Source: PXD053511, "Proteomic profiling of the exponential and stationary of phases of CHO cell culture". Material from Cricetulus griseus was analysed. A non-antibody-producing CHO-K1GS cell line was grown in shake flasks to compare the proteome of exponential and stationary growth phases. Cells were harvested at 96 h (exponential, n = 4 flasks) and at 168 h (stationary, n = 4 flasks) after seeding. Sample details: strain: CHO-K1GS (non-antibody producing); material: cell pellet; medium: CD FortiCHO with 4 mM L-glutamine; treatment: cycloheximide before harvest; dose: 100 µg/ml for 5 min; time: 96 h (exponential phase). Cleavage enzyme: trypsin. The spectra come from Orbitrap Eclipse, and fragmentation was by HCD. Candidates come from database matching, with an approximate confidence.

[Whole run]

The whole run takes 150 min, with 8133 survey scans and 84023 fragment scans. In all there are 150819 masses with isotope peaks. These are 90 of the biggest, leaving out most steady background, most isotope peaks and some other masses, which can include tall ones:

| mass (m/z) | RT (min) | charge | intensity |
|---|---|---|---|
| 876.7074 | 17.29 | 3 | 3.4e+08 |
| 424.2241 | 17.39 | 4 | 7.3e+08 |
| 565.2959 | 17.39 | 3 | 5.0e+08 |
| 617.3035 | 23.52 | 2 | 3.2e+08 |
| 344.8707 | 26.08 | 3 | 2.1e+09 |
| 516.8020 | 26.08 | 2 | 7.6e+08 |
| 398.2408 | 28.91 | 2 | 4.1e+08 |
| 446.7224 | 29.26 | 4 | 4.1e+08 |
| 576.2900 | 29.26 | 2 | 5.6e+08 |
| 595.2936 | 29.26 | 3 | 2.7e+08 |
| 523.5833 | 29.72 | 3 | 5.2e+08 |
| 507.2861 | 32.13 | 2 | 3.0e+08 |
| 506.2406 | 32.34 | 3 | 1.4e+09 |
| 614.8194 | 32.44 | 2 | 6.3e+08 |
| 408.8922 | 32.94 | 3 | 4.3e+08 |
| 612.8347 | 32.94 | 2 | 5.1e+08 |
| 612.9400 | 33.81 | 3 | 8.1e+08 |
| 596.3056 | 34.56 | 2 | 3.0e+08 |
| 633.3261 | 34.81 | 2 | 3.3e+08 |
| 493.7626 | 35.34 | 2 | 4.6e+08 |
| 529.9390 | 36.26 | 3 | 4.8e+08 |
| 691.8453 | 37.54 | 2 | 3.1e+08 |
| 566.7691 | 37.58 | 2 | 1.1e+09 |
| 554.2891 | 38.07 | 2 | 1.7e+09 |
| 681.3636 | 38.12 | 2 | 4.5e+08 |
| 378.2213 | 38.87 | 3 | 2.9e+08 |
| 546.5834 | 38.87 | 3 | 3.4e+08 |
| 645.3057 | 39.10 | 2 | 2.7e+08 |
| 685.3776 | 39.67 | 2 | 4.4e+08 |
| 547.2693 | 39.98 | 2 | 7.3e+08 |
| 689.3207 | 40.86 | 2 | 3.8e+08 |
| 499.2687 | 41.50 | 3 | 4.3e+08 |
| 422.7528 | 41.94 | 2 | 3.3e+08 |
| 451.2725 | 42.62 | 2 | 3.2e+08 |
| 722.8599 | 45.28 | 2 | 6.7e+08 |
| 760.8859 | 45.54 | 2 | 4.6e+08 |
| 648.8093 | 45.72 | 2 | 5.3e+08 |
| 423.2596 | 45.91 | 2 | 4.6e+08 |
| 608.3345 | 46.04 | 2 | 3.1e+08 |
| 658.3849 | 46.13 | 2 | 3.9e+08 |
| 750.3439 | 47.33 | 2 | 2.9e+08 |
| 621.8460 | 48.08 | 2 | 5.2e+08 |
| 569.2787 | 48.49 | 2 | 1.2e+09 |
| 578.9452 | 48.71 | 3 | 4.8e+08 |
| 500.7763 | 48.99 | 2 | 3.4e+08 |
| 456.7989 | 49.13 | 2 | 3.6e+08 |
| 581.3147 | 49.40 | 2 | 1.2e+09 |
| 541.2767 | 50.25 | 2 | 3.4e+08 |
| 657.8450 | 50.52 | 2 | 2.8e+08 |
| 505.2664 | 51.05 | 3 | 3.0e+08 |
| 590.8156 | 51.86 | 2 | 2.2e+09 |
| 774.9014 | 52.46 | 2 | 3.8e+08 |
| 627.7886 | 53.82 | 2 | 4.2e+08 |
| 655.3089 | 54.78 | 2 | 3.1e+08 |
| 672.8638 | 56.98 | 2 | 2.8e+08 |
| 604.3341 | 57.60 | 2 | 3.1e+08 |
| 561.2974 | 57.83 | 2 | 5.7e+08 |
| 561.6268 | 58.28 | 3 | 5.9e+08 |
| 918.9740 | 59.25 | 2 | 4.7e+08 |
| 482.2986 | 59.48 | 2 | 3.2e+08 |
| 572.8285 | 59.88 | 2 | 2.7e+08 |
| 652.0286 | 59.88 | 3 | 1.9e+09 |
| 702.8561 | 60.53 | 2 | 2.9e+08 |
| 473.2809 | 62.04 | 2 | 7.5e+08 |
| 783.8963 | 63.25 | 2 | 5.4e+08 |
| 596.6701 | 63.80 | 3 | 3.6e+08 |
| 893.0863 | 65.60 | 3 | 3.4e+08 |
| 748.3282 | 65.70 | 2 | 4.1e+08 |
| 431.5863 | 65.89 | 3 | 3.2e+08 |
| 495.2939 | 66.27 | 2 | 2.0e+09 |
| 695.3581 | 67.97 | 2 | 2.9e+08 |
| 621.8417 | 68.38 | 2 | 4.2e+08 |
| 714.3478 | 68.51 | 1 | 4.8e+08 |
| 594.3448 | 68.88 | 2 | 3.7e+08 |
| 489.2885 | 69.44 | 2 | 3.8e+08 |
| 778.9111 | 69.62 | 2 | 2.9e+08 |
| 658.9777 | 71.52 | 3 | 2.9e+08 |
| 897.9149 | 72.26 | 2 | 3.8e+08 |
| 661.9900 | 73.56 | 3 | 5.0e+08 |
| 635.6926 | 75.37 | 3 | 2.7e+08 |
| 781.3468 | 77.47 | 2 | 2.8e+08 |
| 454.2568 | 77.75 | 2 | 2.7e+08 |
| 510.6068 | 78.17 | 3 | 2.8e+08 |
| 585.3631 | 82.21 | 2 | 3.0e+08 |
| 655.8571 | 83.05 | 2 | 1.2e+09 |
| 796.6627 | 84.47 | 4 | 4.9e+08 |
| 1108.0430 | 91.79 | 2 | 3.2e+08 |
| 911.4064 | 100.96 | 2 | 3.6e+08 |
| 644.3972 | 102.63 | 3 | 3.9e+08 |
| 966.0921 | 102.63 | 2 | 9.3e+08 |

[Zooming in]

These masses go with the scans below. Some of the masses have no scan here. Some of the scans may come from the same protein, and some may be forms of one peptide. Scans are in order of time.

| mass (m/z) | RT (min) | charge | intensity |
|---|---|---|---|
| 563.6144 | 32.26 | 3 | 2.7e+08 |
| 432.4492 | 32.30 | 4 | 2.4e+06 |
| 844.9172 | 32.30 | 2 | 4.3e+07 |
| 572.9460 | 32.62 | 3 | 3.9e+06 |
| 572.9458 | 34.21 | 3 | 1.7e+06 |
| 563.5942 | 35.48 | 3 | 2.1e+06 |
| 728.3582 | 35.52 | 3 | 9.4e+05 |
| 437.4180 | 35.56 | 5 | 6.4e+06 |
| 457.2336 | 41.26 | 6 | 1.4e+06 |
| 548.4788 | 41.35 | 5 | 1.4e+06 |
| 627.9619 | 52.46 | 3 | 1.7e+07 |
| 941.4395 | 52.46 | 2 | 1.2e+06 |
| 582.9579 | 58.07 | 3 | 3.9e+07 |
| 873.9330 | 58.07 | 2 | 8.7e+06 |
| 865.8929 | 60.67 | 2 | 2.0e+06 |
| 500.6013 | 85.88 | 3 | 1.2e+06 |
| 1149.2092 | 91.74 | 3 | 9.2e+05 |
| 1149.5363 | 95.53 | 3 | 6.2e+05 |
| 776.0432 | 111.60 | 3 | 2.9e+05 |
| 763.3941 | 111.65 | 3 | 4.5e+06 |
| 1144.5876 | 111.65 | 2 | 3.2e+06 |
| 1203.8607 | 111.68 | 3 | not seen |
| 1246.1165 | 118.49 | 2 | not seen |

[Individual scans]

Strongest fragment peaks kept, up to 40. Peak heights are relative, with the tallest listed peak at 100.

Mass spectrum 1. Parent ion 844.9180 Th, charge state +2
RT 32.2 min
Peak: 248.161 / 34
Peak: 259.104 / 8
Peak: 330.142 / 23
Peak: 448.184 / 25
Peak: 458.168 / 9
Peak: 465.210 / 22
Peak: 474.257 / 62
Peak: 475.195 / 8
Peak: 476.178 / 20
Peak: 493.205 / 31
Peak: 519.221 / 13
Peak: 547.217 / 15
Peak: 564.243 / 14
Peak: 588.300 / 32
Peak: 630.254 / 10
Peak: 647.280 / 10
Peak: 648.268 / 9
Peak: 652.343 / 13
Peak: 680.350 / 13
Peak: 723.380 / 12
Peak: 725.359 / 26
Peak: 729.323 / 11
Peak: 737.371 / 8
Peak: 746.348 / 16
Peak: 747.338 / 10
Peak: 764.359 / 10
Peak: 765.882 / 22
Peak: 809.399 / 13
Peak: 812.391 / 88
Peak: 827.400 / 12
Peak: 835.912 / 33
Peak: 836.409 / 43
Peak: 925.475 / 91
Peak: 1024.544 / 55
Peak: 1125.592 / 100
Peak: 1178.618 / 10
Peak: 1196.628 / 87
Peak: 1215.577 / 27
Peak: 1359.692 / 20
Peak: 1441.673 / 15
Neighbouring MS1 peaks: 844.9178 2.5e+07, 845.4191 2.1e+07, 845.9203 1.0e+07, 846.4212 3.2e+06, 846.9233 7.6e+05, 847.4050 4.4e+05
Best hit: ASGNYATVISHNPETK [99%]
Fragment annotation: 248.16 -> y2, 474.26 -> y4, 588.30 -> y5, 725.36 -> y6, 812.39 -> y7, 925.48 -> y8, 1024.54 -> y9, 1125.59 -> y10, 1196.63 -> y11, 1359.69 -> y12, 680.35 -> y12(2+), 737.37 -> y13(2+), 765.88 -> y14(2+), 809.40 -> y15(2+), 330.14 -> b4, 493.21 -> b5, 564.24 -> b6, 764.36 -> b8, 1215.58 -> b12, 1441.67 -> b14, 1178.62 -> y11-H2O, 475.20 -> b5-H2O, 476.18 -> b5-NH3, 547.22 -> b6-NH3, 647.28 -> b7-H2O, 648.27 -> b7-NH3, 746.35 -> b8-H2O, 747.34 -> b8-NH3, 465.21 -> a5, 835.91 -> p-H2O(2+), 836.41 -> p-NH3(2+), 259.10 -> internal-SGN

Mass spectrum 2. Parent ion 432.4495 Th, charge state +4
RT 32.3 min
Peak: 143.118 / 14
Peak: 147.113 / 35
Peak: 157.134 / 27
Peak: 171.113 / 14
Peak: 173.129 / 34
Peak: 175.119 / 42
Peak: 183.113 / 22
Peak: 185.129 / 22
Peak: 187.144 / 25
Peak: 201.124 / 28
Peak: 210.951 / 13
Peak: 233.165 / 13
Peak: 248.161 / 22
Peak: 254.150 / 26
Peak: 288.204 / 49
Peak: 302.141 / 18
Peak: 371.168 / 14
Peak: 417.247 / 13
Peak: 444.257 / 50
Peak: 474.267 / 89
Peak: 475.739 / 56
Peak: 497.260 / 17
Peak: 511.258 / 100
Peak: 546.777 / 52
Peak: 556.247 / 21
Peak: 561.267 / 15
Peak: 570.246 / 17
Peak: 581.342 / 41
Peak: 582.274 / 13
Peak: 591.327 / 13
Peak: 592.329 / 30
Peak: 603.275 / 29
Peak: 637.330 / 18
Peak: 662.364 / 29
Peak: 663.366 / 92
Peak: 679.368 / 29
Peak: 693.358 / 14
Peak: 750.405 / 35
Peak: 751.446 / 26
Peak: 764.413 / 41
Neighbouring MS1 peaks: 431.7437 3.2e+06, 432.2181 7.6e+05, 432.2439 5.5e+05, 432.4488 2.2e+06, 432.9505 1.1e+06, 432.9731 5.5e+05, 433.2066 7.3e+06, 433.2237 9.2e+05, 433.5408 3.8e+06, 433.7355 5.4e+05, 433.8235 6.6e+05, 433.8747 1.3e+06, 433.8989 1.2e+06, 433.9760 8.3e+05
Best hit: ASGNYATVISHNPETK plus a calcium ion in place of two protons (+37.947 Da), site not determined [25%]
Fragment annotation: 147.11 -> y1, 248.16 -> y2, 582.27 -> y10(2+)

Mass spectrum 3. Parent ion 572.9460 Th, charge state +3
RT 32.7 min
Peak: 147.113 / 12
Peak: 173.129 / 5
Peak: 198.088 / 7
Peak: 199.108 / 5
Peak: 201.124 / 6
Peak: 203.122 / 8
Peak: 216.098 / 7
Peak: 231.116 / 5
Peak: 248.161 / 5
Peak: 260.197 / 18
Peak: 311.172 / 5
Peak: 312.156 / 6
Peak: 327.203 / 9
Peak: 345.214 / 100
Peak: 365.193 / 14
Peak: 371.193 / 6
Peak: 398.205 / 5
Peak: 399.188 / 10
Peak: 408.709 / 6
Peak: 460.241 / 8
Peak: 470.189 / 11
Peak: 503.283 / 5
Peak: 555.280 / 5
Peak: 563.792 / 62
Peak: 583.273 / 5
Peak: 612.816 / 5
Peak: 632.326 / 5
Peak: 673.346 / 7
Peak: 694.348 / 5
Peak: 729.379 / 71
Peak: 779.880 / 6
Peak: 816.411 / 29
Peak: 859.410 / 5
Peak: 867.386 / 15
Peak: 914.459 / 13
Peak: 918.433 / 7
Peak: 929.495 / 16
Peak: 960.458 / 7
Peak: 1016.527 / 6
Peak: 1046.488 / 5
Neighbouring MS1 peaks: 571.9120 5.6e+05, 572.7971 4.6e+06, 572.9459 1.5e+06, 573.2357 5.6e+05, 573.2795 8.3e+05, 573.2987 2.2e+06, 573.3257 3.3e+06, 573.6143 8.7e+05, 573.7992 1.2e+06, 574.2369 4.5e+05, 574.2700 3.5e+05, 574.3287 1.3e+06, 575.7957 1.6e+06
Best hit: ASGNYATVIS[Formyl]HNPETK [25%]; else ASGNYAT[Formyl]VISHNPETK [10%]
Fragment annotation for the first candidate: 147.11 -> y1, 248.16 -> y2, 612.82 -> y11(2+), 694.35 -> y12(2+), 779.88 -> y14(2+), 216.10 -> b3, 198.09 -> b3-H2O

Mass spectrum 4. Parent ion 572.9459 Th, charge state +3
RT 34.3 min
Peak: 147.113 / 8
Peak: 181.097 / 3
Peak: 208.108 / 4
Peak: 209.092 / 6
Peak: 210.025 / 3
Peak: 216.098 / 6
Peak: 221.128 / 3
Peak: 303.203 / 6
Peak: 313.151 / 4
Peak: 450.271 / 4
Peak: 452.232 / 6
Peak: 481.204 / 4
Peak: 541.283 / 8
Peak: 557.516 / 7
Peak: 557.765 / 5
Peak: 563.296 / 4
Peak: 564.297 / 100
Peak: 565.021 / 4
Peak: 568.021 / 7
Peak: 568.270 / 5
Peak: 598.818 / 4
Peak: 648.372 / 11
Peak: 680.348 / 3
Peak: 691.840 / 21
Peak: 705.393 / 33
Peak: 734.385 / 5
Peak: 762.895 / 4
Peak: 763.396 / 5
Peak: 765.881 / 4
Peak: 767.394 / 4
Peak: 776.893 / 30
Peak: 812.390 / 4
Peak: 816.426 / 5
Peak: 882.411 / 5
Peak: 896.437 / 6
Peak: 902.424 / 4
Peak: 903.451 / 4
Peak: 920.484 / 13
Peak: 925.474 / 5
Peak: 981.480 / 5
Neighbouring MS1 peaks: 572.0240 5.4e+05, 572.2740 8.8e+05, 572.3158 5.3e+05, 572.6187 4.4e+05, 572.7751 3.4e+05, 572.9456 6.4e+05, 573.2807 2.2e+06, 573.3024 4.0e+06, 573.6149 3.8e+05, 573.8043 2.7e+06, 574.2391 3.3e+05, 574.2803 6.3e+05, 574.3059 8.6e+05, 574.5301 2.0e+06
Best hit: [Formyl]-ASGNYATVISHNPETK [20%]; else AS[Formyl]GNYATVISHNPETK [15%]
Fragment annotation for the first candidate: 147.11 -> y1, 812.39 -> y7, 925.47 -> y8, 563.30 -> y10(2+), 598.82 -> y11(2+), 680.35 -> y12(2+), 765.88 -> y14(2+), 216.10 -> a3

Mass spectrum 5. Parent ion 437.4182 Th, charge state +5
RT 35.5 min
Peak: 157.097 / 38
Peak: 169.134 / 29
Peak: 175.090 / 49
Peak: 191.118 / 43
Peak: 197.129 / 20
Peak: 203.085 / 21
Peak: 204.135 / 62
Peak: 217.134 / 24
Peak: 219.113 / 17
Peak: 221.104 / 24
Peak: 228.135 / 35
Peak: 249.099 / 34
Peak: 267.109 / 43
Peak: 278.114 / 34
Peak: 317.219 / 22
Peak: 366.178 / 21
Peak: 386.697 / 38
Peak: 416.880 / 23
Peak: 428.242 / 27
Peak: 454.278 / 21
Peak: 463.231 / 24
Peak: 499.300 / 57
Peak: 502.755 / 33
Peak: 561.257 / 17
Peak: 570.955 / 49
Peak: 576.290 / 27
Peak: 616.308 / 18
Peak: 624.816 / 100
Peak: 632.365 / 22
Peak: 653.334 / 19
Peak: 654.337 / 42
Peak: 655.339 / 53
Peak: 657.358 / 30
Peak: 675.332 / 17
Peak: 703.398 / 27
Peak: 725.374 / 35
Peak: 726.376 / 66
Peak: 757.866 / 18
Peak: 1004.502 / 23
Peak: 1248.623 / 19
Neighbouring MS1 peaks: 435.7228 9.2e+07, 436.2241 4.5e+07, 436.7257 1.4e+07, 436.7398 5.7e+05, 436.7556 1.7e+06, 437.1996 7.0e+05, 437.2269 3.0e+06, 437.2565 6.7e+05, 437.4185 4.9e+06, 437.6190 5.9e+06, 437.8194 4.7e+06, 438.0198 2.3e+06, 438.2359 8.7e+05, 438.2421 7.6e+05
Best hit: GVAMNPVEHPFGGGNHQHIGK [99%]
Fragment annotation: 204.14 -> y2, 317.22 -> y3, 454.28 -> y4, 1004.50 -> y10, 502.76 -> y10(2+), 576.29 -> y11(2+), 1248.62 -> y12, 624.82 -> y12(2+), 416.88 -> y12(3+), 757.87 -> y14(2+), 570.96 -> y16(3+), 157.10 -> b2, 228.14 -> b3, 616.31 -> y12-NH3(2+), 366.18 -> internal-VEH, 463.23 -> internal-PVEH

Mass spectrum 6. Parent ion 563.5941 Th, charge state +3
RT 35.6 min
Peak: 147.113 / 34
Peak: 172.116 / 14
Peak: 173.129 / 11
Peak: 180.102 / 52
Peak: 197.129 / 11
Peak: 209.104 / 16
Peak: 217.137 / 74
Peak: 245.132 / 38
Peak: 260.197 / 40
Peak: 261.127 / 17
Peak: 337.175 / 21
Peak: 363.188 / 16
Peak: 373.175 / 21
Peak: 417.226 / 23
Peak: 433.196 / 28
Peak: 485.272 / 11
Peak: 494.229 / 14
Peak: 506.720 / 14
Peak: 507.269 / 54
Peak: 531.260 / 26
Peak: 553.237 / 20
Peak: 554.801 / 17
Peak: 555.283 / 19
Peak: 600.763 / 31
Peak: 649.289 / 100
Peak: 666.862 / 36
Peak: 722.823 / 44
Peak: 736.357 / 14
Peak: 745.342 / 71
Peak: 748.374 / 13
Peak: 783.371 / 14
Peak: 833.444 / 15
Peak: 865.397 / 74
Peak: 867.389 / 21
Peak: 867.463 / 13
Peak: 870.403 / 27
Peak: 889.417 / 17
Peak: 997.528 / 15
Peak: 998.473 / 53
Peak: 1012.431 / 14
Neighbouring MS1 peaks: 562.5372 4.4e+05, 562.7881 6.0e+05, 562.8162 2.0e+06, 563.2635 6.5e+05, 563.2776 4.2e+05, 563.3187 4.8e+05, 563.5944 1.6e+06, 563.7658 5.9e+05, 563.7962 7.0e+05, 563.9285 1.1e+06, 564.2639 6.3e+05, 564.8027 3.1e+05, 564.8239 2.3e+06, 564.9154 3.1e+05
Best hit: MIFPSSSGHPGAAGGC[Carbamidomethyl]R [90%]
Fragment annotation: 745.34 -> y8, 373.18 -> y8(2+), 600.76 -> y13(2+), 649.29 -> y14(2+), 433.20 -> y14(3+), 722.82 -> y15(2+), 245.13 -> b2, 217.14 -> a2, 553.24 -> internal-PSSSGH

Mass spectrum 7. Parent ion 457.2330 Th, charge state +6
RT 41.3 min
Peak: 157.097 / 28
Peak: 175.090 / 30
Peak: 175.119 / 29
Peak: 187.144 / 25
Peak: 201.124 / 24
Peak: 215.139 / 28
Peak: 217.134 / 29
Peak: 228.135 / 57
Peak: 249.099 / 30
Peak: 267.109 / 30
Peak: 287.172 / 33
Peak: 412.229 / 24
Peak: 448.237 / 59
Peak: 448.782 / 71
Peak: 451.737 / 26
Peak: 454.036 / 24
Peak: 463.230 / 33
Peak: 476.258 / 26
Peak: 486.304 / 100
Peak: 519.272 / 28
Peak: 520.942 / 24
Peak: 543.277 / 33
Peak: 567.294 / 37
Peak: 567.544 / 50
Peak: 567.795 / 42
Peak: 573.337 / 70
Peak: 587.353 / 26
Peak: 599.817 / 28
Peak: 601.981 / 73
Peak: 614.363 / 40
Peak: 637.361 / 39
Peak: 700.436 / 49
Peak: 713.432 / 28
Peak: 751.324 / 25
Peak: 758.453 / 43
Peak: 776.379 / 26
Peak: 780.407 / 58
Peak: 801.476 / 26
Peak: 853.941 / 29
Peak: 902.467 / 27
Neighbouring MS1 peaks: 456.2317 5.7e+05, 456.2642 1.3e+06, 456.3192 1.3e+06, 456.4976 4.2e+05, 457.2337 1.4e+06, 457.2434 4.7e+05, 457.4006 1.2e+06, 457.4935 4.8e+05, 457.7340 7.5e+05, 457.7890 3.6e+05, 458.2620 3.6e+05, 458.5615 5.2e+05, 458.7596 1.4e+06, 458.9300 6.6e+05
Against scan 5, the neutral mass is about 555.30 Da heavier. Recurring here: scan 5's b2 and b3. Shifted by that mass, divided by the ion's charge: that scan's y10(2+) to 780.41 (y15(2+) here), y11(2+) to 853.94 (y16(2+) here), y12(2+) to 902.47 (y17(2+) here), y12(3+) to 601.98 (y17(3+) here).
Best hit: GVAMNPVEHPFGGGN[Deamidated]HQHIGKPSTIR [85%]
Fragment annotation: 175.12 -> y1, 573.34 -> y5, 287.17 -> y5(2+), 758.45 -> y7, 637.36 -> y11(2+), 780.41 -> y15(2+), 853.94 -> y16(2+), 902.47 -> y17(2+), 601.98 -> y17(3+), 157.10 -> b2, 228.14 -> b3, 463.23 -> internal-PVEH

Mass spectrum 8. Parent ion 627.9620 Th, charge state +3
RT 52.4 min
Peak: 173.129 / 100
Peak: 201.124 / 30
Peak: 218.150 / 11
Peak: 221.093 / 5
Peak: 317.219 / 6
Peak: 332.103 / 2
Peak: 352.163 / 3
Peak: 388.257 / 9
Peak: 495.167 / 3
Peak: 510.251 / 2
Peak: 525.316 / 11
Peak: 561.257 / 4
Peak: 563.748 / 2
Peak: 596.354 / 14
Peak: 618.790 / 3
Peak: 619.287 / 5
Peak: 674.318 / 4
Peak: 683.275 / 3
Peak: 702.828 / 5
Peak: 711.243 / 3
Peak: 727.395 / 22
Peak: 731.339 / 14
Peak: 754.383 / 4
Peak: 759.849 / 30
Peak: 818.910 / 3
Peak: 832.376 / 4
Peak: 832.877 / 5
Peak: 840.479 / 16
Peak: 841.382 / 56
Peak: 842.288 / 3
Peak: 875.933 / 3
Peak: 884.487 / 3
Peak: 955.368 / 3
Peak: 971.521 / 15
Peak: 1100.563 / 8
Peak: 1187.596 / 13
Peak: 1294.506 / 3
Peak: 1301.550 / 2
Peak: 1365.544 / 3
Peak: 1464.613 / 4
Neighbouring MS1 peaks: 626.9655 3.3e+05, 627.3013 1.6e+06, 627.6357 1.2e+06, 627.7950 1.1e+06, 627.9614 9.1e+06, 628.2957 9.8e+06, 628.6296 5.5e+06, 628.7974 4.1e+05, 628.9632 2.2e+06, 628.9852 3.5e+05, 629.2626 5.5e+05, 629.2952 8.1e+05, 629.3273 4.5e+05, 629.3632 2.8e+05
Best hit: TVYGGGC[Carbamidomethyl]SEMLMAHAVAK [99%]
Fragment annotation: 218.15 -> y2, 317.22 -> y3, 388.26 -> y4, 525.32 -> y5, 596.35 -> y6, 727.40 -> y7, 840.48 -> y8, 971.52 -> y9, 1100.56 -> y10, 1187.60 -> y11, 674.32 -> y12(2+), 702.83 -> y13(2+), 731.34 -> y14(2+), 759.85 -> y15(2+), 841.38 -> y16(2+), 561.26 -> y16(3+), 201.12 -> b2, 832.38 -> y16-H2O(2+), 173.13 -> a2, 221.09 -> internal-YG, 332.10 -> internal-GGGC[Carbamidomethyl], 832.88 -> y16-H2O(2+)+i

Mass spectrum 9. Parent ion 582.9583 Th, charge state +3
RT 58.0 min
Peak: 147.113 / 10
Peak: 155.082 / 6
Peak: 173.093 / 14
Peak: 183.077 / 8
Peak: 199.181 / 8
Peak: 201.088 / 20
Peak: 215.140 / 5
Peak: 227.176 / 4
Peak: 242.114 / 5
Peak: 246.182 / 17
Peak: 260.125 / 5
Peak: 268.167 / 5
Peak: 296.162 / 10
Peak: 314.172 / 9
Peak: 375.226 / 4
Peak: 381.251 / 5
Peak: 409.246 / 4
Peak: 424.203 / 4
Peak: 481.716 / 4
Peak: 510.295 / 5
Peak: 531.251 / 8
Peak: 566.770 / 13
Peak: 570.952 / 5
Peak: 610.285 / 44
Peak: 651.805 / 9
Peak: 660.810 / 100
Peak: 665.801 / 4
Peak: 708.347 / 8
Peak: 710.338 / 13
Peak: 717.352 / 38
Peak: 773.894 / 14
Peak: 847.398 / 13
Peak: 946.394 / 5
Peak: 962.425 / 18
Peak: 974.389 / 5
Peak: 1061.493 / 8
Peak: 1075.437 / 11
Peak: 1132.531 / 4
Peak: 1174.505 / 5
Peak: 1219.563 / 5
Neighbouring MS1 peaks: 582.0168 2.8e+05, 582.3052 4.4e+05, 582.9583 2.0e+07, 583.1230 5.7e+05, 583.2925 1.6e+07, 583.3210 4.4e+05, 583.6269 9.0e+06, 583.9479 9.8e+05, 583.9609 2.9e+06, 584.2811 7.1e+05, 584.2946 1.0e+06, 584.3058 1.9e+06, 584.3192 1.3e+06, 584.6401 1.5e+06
Best hit: EALLTSAVDHGYDEVK [99%]
Fragment annotation: 147.11 -> y1, 246.18 -> y2, 375.23 -> y3, 710.34 -> y6, 847.40 -> y7, 424.20 -> y7(2+), 962.43 -> y8, 481.72 -> y8(2+), 1061.49 -> y9, 531.25 -> y9(2+), 1132.53 -> y10, 566.77 -> y10(2+), 1219.56 -> y11, 610.29 -> y11(2+), 660.81 -> y12(2+), 717.35 -> y13(2+), 773.89 -> y14(2+), 201.09 -> b2, 314.17 -> b3, 651.81 -> y12-H2O(2+), 708.35 -> y13-H2O(2+), 183.08 -> b2-H2O, 296.16 -> b3-H2O, 409.25 -> b4-H2O, 510.30 -> b5-H2O, 173.09 -> a2, 199.18 -> internal-LL-CO, 215.14 -> internal-LT, 227.18 -> internal-LL, 242.11 -> internal-TSA-H2O, 260.13 -> internal-TSA

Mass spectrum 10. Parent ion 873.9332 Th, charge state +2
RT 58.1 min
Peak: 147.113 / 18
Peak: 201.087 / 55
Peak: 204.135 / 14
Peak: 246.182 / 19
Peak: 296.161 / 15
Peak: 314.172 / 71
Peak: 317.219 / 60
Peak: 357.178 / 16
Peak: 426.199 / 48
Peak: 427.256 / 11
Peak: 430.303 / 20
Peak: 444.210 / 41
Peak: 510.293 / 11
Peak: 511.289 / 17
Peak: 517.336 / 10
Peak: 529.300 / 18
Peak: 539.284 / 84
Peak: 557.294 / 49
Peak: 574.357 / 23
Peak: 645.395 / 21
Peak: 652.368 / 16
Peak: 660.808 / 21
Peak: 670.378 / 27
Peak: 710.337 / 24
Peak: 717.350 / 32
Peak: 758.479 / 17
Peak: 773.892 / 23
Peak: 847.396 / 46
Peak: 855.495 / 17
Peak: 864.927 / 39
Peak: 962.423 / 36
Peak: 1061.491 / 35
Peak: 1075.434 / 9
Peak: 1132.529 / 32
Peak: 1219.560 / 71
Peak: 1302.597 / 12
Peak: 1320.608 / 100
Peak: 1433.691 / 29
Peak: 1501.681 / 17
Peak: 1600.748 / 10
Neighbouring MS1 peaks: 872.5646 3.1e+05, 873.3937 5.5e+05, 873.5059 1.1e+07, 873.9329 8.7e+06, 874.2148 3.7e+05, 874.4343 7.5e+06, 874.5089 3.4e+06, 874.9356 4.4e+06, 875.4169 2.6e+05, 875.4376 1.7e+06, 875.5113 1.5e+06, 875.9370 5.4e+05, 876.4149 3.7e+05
Same neutral mass as scan 9, in a different charge state and at about the same time. Recurring here: that scan's y7, y8, y9, y10, y11, y12(2+), y13(2+) and y14(2+).
Best hit: EALLTSAVDHGYDEVK [99%]
Fragment annotation: 147.11 -> y1, 246.18 -> y2, 710.34 -> y6, 847.40 -> y7, 962.42 -> y8, 1061.49 -> y9, 1132.53 -> y10, 1219.56 -> y11, 1320.61 -> y12, 660.81 -> y12(2+), 1433.69 -> y13, 717.35 -> y13(2+), 773.89 -> y14(2+), 201.09 -> b2, 314.17 -> b3, 427.26 -> b4, 1501.68 -> b14, 1600.75 -> b15, 1302.60 -> y12-H2O, 296.16 -> b3-H2O, 510.29 -> b5-H2O, 864.93 -> p-H2O(2+)

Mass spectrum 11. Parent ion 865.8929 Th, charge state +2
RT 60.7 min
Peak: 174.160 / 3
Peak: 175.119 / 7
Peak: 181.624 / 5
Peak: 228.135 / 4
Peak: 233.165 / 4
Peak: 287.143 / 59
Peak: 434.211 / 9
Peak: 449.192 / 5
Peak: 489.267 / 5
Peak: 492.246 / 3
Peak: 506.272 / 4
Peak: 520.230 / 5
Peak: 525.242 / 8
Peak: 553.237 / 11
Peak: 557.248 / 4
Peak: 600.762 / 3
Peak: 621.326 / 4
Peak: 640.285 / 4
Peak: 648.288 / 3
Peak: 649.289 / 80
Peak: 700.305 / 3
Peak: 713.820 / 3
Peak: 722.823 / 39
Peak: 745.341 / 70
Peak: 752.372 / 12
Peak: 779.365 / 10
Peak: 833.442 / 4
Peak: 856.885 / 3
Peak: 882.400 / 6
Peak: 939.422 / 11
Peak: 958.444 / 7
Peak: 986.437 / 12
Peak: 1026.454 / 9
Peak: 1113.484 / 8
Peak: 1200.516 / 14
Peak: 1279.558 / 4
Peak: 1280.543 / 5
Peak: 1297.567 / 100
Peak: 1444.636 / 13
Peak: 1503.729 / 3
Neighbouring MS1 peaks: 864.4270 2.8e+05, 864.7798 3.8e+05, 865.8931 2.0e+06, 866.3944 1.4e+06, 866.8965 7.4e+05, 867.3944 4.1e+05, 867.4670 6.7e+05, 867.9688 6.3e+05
Against scan 6, this peptide measures about 42.01 Da heavier. Shared peaks include scan 6's y8, y13(2+), y14(2+) and y15(2+). Moved by the same mass: that scan's b2 to 287.14.
Best hit: [Acetyl]-MIFPSSSGHPGAAGGC[Carbamidomethyl]R [99%]
Fragment annotation: 175.12 -> y1, 449.19 -> y4, 520.23 -> y5, 648.29 -> y7, 745.34 -> y8, 882.40 -> y9, 939.42 -> y10, 1026.45 -> y11, 1113.48 -> y12, 557.25 -> y12(2+), 1200.52 -> y13, 600.76 -> y13(2+), 1297.57 -> y14, 649.29 -> y14(2+), 1444.64 -> y15, 722.82 -> y15(2+), 779.37 -> y16(2+), 287.14 -> b2, 434.21 -> b3, 986.44 -> b9, 1279.56 -> y14-H2O, 1280.54 -> y14-NH3, 640.29 -> y14-H2O(2+), 713.82 -> y15-H2O(2+), 958.44 -> a9, 856.89 -> p-H2O(2+), 553.24 -> internal-PSSSGH

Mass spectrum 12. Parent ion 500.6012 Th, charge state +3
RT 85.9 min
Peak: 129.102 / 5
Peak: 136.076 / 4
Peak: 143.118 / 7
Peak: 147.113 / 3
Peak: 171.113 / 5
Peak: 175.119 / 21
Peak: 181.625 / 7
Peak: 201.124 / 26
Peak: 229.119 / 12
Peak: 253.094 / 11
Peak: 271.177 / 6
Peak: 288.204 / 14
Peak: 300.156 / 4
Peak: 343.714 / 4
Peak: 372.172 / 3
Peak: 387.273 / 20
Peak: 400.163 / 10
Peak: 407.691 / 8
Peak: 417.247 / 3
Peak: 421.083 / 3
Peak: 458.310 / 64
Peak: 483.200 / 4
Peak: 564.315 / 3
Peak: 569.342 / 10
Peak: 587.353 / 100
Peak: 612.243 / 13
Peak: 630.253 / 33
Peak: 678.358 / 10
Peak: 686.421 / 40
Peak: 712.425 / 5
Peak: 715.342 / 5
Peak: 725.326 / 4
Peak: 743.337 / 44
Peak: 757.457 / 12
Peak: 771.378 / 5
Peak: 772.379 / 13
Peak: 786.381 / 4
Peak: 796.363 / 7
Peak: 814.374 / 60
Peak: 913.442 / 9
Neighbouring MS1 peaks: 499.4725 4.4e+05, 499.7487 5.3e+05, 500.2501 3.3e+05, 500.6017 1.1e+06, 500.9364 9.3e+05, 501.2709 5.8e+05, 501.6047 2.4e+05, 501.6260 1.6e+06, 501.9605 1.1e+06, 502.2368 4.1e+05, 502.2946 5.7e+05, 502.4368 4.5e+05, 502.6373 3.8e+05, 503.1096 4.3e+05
Best hit: DHFTELAVEAVLR [99%]
Fragment annotation: 175.12 -> y1, 288.20 -> y2, 387.27 -> y3, 458.31 -> y4, 587.35 -> y5, 686.42 -> y6, 343.71 -> y6(2+), 757.46 -> y7, 253.09 -> b2, 400.16 -> b3, 630.25 -> b5, 743.34 -> b6, 372.17 -> b6(2+), 814.37 -> b7, 407.69 -> b7(2+), 913.44 -> b8, 271.18 -> y2-NH3, 569.34 -> y5-H2O, 483.20 -> b4-H2O, 612.24 -> b5-H2O, 725.33 -> b6-H2O, 796.36 -> b7-H2O, 715.34 -> a6, 786.38 -> a7, 143.12 -> internal-AV-CO, 171.11 -> internal-AV, 201.12 -> internal-VE-CO, 229.12 -> internal-VE, 300.16 -> internal-AVE

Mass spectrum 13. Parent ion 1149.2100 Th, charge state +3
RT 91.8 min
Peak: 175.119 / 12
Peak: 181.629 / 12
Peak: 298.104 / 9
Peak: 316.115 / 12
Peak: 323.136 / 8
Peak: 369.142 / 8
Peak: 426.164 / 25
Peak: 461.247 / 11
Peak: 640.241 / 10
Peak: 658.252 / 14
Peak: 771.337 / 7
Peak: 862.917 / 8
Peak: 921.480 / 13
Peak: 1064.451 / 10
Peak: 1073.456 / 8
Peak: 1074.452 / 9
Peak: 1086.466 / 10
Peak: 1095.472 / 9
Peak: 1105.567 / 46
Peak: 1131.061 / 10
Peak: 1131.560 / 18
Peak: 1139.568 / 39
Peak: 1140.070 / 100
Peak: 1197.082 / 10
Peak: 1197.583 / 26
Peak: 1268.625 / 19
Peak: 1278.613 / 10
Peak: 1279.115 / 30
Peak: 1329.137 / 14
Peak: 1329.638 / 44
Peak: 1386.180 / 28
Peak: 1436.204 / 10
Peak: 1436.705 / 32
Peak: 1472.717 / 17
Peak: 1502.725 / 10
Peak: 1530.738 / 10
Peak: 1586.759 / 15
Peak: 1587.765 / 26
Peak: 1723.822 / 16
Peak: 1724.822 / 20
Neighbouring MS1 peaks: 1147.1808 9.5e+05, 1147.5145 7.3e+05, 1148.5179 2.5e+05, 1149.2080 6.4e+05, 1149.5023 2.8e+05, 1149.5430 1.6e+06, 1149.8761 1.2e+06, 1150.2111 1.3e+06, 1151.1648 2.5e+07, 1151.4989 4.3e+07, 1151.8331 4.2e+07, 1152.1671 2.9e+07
Best hit: EGEAGMTLTYDPTTAALHNGFYPSPYSIATNR [90%]
Fragment annotation: 175.12 -> y1, 461.25 -> y4, 921.48 -> y8, 1105.57 -> y10, 1268.63 -> y11, 1472.72 -> y13, 1586.76 -> y14, 1723.82 -> y15, 1139.57 -> y21(2+), 1197.08 -> y22(2+), 1278.61 -> y23(2+), 1329.14 -> y24(2+), 1436.20 -> y26(2+), 316.12 -> b3, 1131.06 -> y21-NH3(2+), 298.10 -> b3-H2O, 369.14 -> b4-H2O, 426.16 -> b5-H2O, 658.25 -> b7-H2O, 771.34 -> b8-H2O, 1131.56 -> y21-NH3(2+)+i, 1140.07 -> y21(2+)+i, 1197.58 -> y22(2+)+i, 1279.12 -> y23(2+)+i, 1329.64 -> y24(2+)+i, 1436.71 -> y26(2+)+i, 1587.77 -> y14+i, 1724.82 -> y15+i

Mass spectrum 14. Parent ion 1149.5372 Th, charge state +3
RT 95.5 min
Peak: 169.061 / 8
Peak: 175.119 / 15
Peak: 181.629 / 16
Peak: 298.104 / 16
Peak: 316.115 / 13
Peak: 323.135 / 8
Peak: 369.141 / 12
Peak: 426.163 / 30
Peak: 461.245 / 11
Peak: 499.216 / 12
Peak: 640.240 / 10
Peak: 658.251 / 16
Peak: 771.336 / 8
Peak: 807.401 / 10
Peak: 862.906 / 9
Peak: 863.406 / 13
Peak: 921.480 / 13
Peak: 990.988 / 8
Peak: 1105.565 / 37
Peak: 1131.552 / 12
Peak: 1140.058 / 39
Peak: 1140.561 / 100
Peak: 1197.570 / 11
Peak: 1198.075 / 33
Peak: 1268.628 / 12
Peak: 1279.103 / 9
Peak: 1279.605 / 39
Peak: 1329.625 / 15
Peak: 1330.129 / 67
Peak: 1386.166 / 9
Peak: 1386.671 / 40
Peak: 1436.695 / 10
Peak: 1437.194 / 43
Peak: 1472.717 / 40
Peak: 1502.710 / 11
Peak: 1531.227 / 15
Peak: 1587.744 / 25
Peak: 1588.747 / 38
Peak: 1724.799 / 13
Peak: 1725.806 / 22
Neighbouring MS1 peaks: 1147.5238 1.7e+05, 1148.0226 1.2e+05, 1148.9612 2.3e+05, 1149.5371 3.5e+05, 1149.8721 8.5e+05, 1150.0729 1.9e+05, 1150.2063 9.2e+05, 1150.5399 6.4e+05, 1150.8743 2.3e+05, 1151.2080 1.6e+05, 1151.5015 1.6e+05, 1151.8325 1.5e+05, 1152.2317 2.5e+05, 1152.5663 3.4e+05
Compared with scan 13, the neutral mass is about 0.98 Da heavier. Recurring here: scan 13's b3, y1, y4, y8, y10, y11 and y13. Moved by the same mass, divided by the ion's charge: that scan's y14 to 1587.74, y15 to 1724.80, y21(2+) to 1140.06, y22(2+) to 1197.57, y23(2+) to 1279.10.
Best hit: EGEAGMTLTYDPTTAALHN[Deamidated]GFYPSPYSIATNR [90%]
Fragment annotation: 175.12 -> y1, 461.25 -> y4, 921.48 -> y8, 1105.57 -> y10, 1268.63 -> y11, 1472.72 -> y13, 1587.74 -> y14, 1724.80 -> y15, 862.91 -> y15(2+), 1140.06 -> y21(2+), 1197.57 -> y22(2+), 1279.10 -> y23(2+), 1329.63 -> y24(2+), 1386.17 -> y25(2+), 1436.70 -> y26(2+), 316.12 -> b3, 807.40 -> y7-NH3, 1131.55 -> y21-NH3(2+), 169.06 -> b2-H2O, 298.10 -> b3-H2O, 369.14 -> b4-H2O, 426.16 -> b5-H2O, 658.25 -> b7-H2O, 771.34 -> b8-H2O, 863.41 -> y15(2+)+i, 1140.56 -> y21(2+)+i, 1588.75 -> y14+i, 1725.81 -> y15+i

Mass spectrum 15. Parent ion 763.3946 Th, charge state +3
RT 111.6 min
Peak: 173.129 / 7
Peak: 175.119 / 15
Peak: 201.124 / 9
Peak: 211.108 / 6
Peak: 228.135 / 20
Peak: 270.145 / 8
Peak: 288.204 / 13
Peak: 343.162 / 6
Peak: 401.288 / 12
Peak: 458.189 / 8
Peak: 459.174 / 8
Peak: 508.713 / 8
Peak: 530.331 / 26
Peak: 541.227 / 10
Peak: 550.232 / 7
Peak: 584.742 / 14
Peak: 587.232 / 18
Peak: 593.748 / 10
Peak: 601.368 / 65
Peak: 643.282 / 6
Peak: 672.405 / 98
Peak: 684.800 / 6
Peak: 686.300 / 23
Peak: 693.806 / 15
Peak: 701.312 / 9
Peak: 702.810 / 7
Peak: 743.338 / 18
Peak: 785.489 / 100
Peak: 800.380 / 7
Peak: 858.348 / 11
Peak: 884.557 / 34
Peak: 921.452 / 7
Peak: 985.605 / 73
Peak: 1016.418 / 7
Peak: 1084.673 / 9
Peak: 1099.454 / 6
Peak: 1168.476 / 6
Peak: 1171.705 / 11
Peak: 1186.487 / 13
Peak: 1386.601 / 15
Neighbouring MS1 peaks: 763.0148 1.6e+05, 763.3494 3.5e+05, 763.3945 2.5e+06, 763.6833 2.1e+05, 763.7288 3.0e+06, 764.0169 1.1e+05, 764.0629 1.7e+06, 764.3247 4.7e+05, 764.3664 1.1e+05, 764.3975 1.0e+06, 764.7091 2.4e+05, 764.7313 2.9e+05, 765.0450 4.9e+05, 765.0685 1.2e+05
Best hit: VQDDEVGDGTTSVTVLAAELLR [99%]
Fragment annotation: 175.12 -> y1, 288.20 -> y2, 401.29 -> y3, 530.33 -> y4, 601.37 -> y5, 672.41 -> y6, 785.49 -> y7, 884.56 -> y8, 985.61 -> y9, 1084.67 -> y10, 1171.71 -> y11, 228.14 -> b2, 343.16 -> b3, 458.19 -> b4, 587.23 -> b5, 686.30 -> b6, 858.35 -> b8, 1016.42 -> b10, 211.11 -> b2-NH3, 1099.45 -> b11-H2O, 1186.49 -> b12-H2O, 1386.60 -> b14-H2O, 173.13 -> internal-VT-CO, 201.12 -> internal-VT, 459.17 -> internal-DDEV

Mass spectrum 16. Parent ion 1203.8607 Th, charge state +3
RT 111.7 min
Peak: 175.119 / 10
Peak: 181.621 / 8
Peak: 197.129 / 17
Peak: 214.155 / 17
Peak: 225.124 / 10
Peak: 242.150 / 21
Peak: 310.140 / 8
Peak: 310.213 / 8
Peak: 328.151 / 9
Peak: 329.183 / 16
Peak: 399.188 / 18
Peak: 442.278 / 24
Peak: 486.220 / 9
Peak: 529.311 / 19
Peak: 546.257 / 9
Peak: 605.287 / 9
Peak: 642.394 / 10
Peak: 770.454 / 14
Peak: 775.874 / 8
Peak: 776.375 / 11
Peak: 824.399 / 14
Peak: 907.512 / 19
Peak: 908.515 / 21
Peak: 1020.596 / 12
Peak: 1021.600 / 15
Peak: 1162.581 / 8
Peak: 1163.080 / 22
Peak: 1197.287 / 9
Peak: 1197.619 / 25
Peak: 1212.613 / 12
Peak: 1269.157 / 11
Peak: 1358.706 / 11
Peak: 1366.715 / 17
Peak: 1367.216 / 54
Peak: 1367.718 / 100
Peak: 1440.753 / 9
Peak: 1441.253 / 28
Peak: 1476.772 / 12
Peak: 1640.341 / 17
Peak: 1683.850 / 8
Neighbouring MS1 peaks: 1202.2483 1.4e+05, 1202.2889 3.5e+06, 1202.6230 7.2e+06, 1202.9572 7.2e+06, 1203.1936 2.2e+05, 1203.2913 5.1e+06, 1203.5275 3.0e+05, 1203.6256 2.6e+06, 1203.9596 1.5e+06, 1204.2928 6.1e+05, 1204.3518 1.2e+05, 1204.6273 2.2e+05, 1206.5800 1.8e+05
Best hit: no peptide assigned
Seems to contain ions of: QLSPTEAFPVLVGDMDNSGSLNAQIIHQLSPGLR [z=3] - 175.12 -> y1, 242.15 -> b2, 329.18 -> b3, 442.28 -> y4, 529.31 -> y5, 642.39 -> y6, 770.45 -> y7, 907.51 -> y8, 1020.60 -> y9

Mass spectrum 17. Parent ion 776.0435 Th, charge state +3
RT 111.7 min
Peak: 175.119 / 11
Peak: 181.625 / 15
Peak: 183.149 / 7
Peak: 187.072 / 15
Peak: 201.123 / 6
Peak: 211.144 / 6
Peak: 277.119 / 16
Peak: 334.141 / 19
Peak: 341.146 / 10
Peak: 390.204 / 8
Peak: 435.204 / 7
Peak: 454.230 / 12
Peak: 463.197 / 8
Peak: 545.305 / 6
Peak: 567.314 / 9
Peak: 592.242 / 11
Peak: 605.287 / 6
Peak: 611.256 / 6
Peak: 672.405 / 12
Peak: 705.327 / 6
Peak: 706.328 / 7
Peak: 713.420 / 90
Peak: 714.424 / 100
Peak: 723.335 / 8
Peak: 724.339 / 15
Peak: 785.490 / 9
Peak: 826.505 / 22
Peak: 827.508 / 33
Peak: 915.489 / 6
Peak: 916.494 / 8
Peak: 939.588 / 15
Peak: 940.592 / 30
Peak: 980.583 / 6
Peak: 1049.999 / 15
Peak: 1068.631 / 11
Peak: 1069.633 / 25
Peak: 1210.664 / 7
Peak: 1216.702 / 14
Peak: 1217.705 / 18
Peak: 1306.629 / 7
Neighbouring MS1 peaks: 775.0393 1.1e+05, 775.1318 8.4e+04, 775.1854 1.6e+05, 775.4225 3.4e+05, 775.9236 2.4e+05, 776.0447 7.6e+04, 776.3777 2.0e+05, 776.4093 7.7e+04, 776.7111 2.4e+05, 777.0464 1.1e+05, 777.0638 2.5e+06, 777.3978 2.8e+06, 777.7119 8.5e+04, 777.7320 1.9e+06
Best hit: VQDDEVGDGTTSVTVLAAELLR, carrying a calcium ion in place of two protons (+37.947 Da) at an undetermined site [40%]
Fragment annotation: 175.12 -> y1, 672.41 -> y6, 785.49 -> y7, 1050.00 -> y20(2+)

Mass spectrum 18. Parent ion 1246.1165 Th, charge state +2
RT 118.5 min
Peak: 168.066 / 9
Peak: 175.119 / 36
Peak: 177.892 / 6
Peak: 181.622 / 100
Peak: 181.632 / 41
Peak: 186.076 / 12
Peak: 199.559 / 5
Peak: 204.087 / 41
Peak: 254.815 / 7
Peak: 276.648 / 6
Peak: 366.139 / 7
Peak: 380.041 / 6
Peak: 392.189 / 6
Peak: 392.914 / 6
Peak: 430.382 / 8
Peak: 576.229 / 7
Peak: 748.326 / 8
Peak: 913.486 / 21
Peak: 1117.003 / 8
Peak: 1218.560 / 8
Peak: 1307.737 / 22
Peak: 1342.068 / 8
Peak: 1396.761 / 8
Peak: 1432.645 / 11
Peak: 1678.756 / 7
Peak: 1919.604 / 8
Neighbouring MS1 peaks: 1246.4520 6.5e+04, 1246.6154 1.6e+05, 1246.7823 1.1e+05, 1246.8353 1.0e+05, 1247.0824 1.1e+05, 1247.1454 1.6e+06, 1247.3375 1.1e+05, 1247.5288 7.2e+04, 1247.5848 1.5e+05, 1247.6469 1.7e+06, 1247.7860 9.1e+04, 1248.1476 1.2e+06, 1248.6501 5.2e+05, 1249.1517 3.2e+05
Best hit: no reliable match

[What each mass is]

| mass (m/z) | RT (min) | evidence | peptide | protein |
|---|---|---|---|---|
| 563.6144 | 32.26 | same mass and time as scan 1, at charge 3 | ASGNYATVISHNPETK | Rpl8 |
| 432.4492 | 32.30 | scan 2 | ASGNYATVISHNPETK, carrying a calcium ion in place of two protons (+37.947 Da) at an undetermined site (only a guess) | Rpl8, if the peptide is right |
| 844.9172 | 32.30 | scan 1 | ASGNYATVISHNPETK | Rpl8 |
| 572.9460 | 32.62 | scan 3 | ASGNYATVIS[Formyl]HNPETK (only a guess) | Rpl8, if the peptide is right |
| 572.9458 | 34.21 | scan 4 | [Formyl]-ASGNYATVISHNPETK (only a guess) | Rpl8, if the peptide is right |
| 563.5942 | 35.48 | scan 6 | MIFPSSSGHPGAAGGC[Carbamidomethyl]R | Rbms1 |
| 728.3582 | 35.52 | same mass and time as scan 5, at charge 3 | GVAMNPVEHPFGGGNHQHIGK | Rpl8 |
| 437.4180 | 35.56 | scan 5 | GVAMNPVEHPFGGGNHQHIGK | Rpl8 |
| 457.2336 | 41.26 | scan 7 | GVAMNPVEHPFGGGN[Deamidated]HQHIGKPSTIR | Rpl8 |
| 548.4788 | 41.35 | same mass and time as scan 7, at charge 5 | GVAMNPVEHPFGGGN[Deamidated]HQHIGKPSTIR | Rpl8 |
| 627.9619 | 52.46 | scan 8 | TVYGGGC[Carbamidomethyl]SEMLMAHAVAK | Cct2 |
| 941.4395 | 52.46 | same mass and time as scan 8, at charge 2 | TVYGGGC[Carbamidomethyl]SEMLMAHAVAK | Cct2 |
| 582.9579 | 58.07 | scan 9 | EALLTSAVDHGYDEVK | Cct2 |
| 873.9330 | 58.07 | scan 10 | EALLTSAVDHGYDEVK | Cct2 |
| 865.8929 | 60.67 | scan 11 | [Acetyl]-MIFPSSSGHPGAAGGC[Carbamidomethyl]R | Rbms1 |
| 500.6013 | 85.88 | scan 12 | DHFTELAVEAVLR | Cct2 |
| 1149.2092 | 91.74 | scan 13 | EGEAGMTLTYDPTTAALHNGFYPSPYSIATNR | Rbms1 |
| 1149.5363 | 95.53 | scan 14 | EGEAGMTLTYDPTTAALHN[Deamidated]GFYPSPYSIATNR | Rbms1 |
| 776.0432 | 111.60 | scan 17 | VQDDEVGDGTTSVTVLAAELLR, carrying a calcium ion in place of two protons (+37.947 Da) at an undetermined site (only a guess) | Cct2, if the peptide is right |
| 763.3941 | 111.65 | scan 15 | VQDDEVGDGTTSVTVLAAELLR | Cct2 |
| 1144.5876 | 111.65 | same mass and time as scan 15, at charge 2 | VQDDEVGDGTTSVTVLAAELLR | Cct2 |
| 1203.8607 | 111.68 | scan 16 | unlabelled | - |
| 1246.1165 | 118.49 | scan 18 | unlabelled | - |

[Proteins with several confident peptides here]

- Scans 1, 5 and 7: 3 peptides of Large ribosomal subunit protein uL2 (Rpl8, A0A8C2QD22). These scans cover residues 129-144 and 208-233 of its 264 residues. Scans 2, 3 and 4 may belong here too.
- Scans 6, 11, 13 and 14: 2 peptides of RNA binding motif, single stranded interacting protein 1 (Rbms1, A0A8C2N0Y0). These scans cover residues 1-17 and 245-276 of its 417 residues.
- Scans 8, 9, 10, 12 and 15: 4 peptides of T-complex protein 1 subunit beta (Cct2, G3HZ42). These scans cover residues 90-111, 139-154, 177-189 and 406-423 of its 535 residues. Scan 17 may belong here too.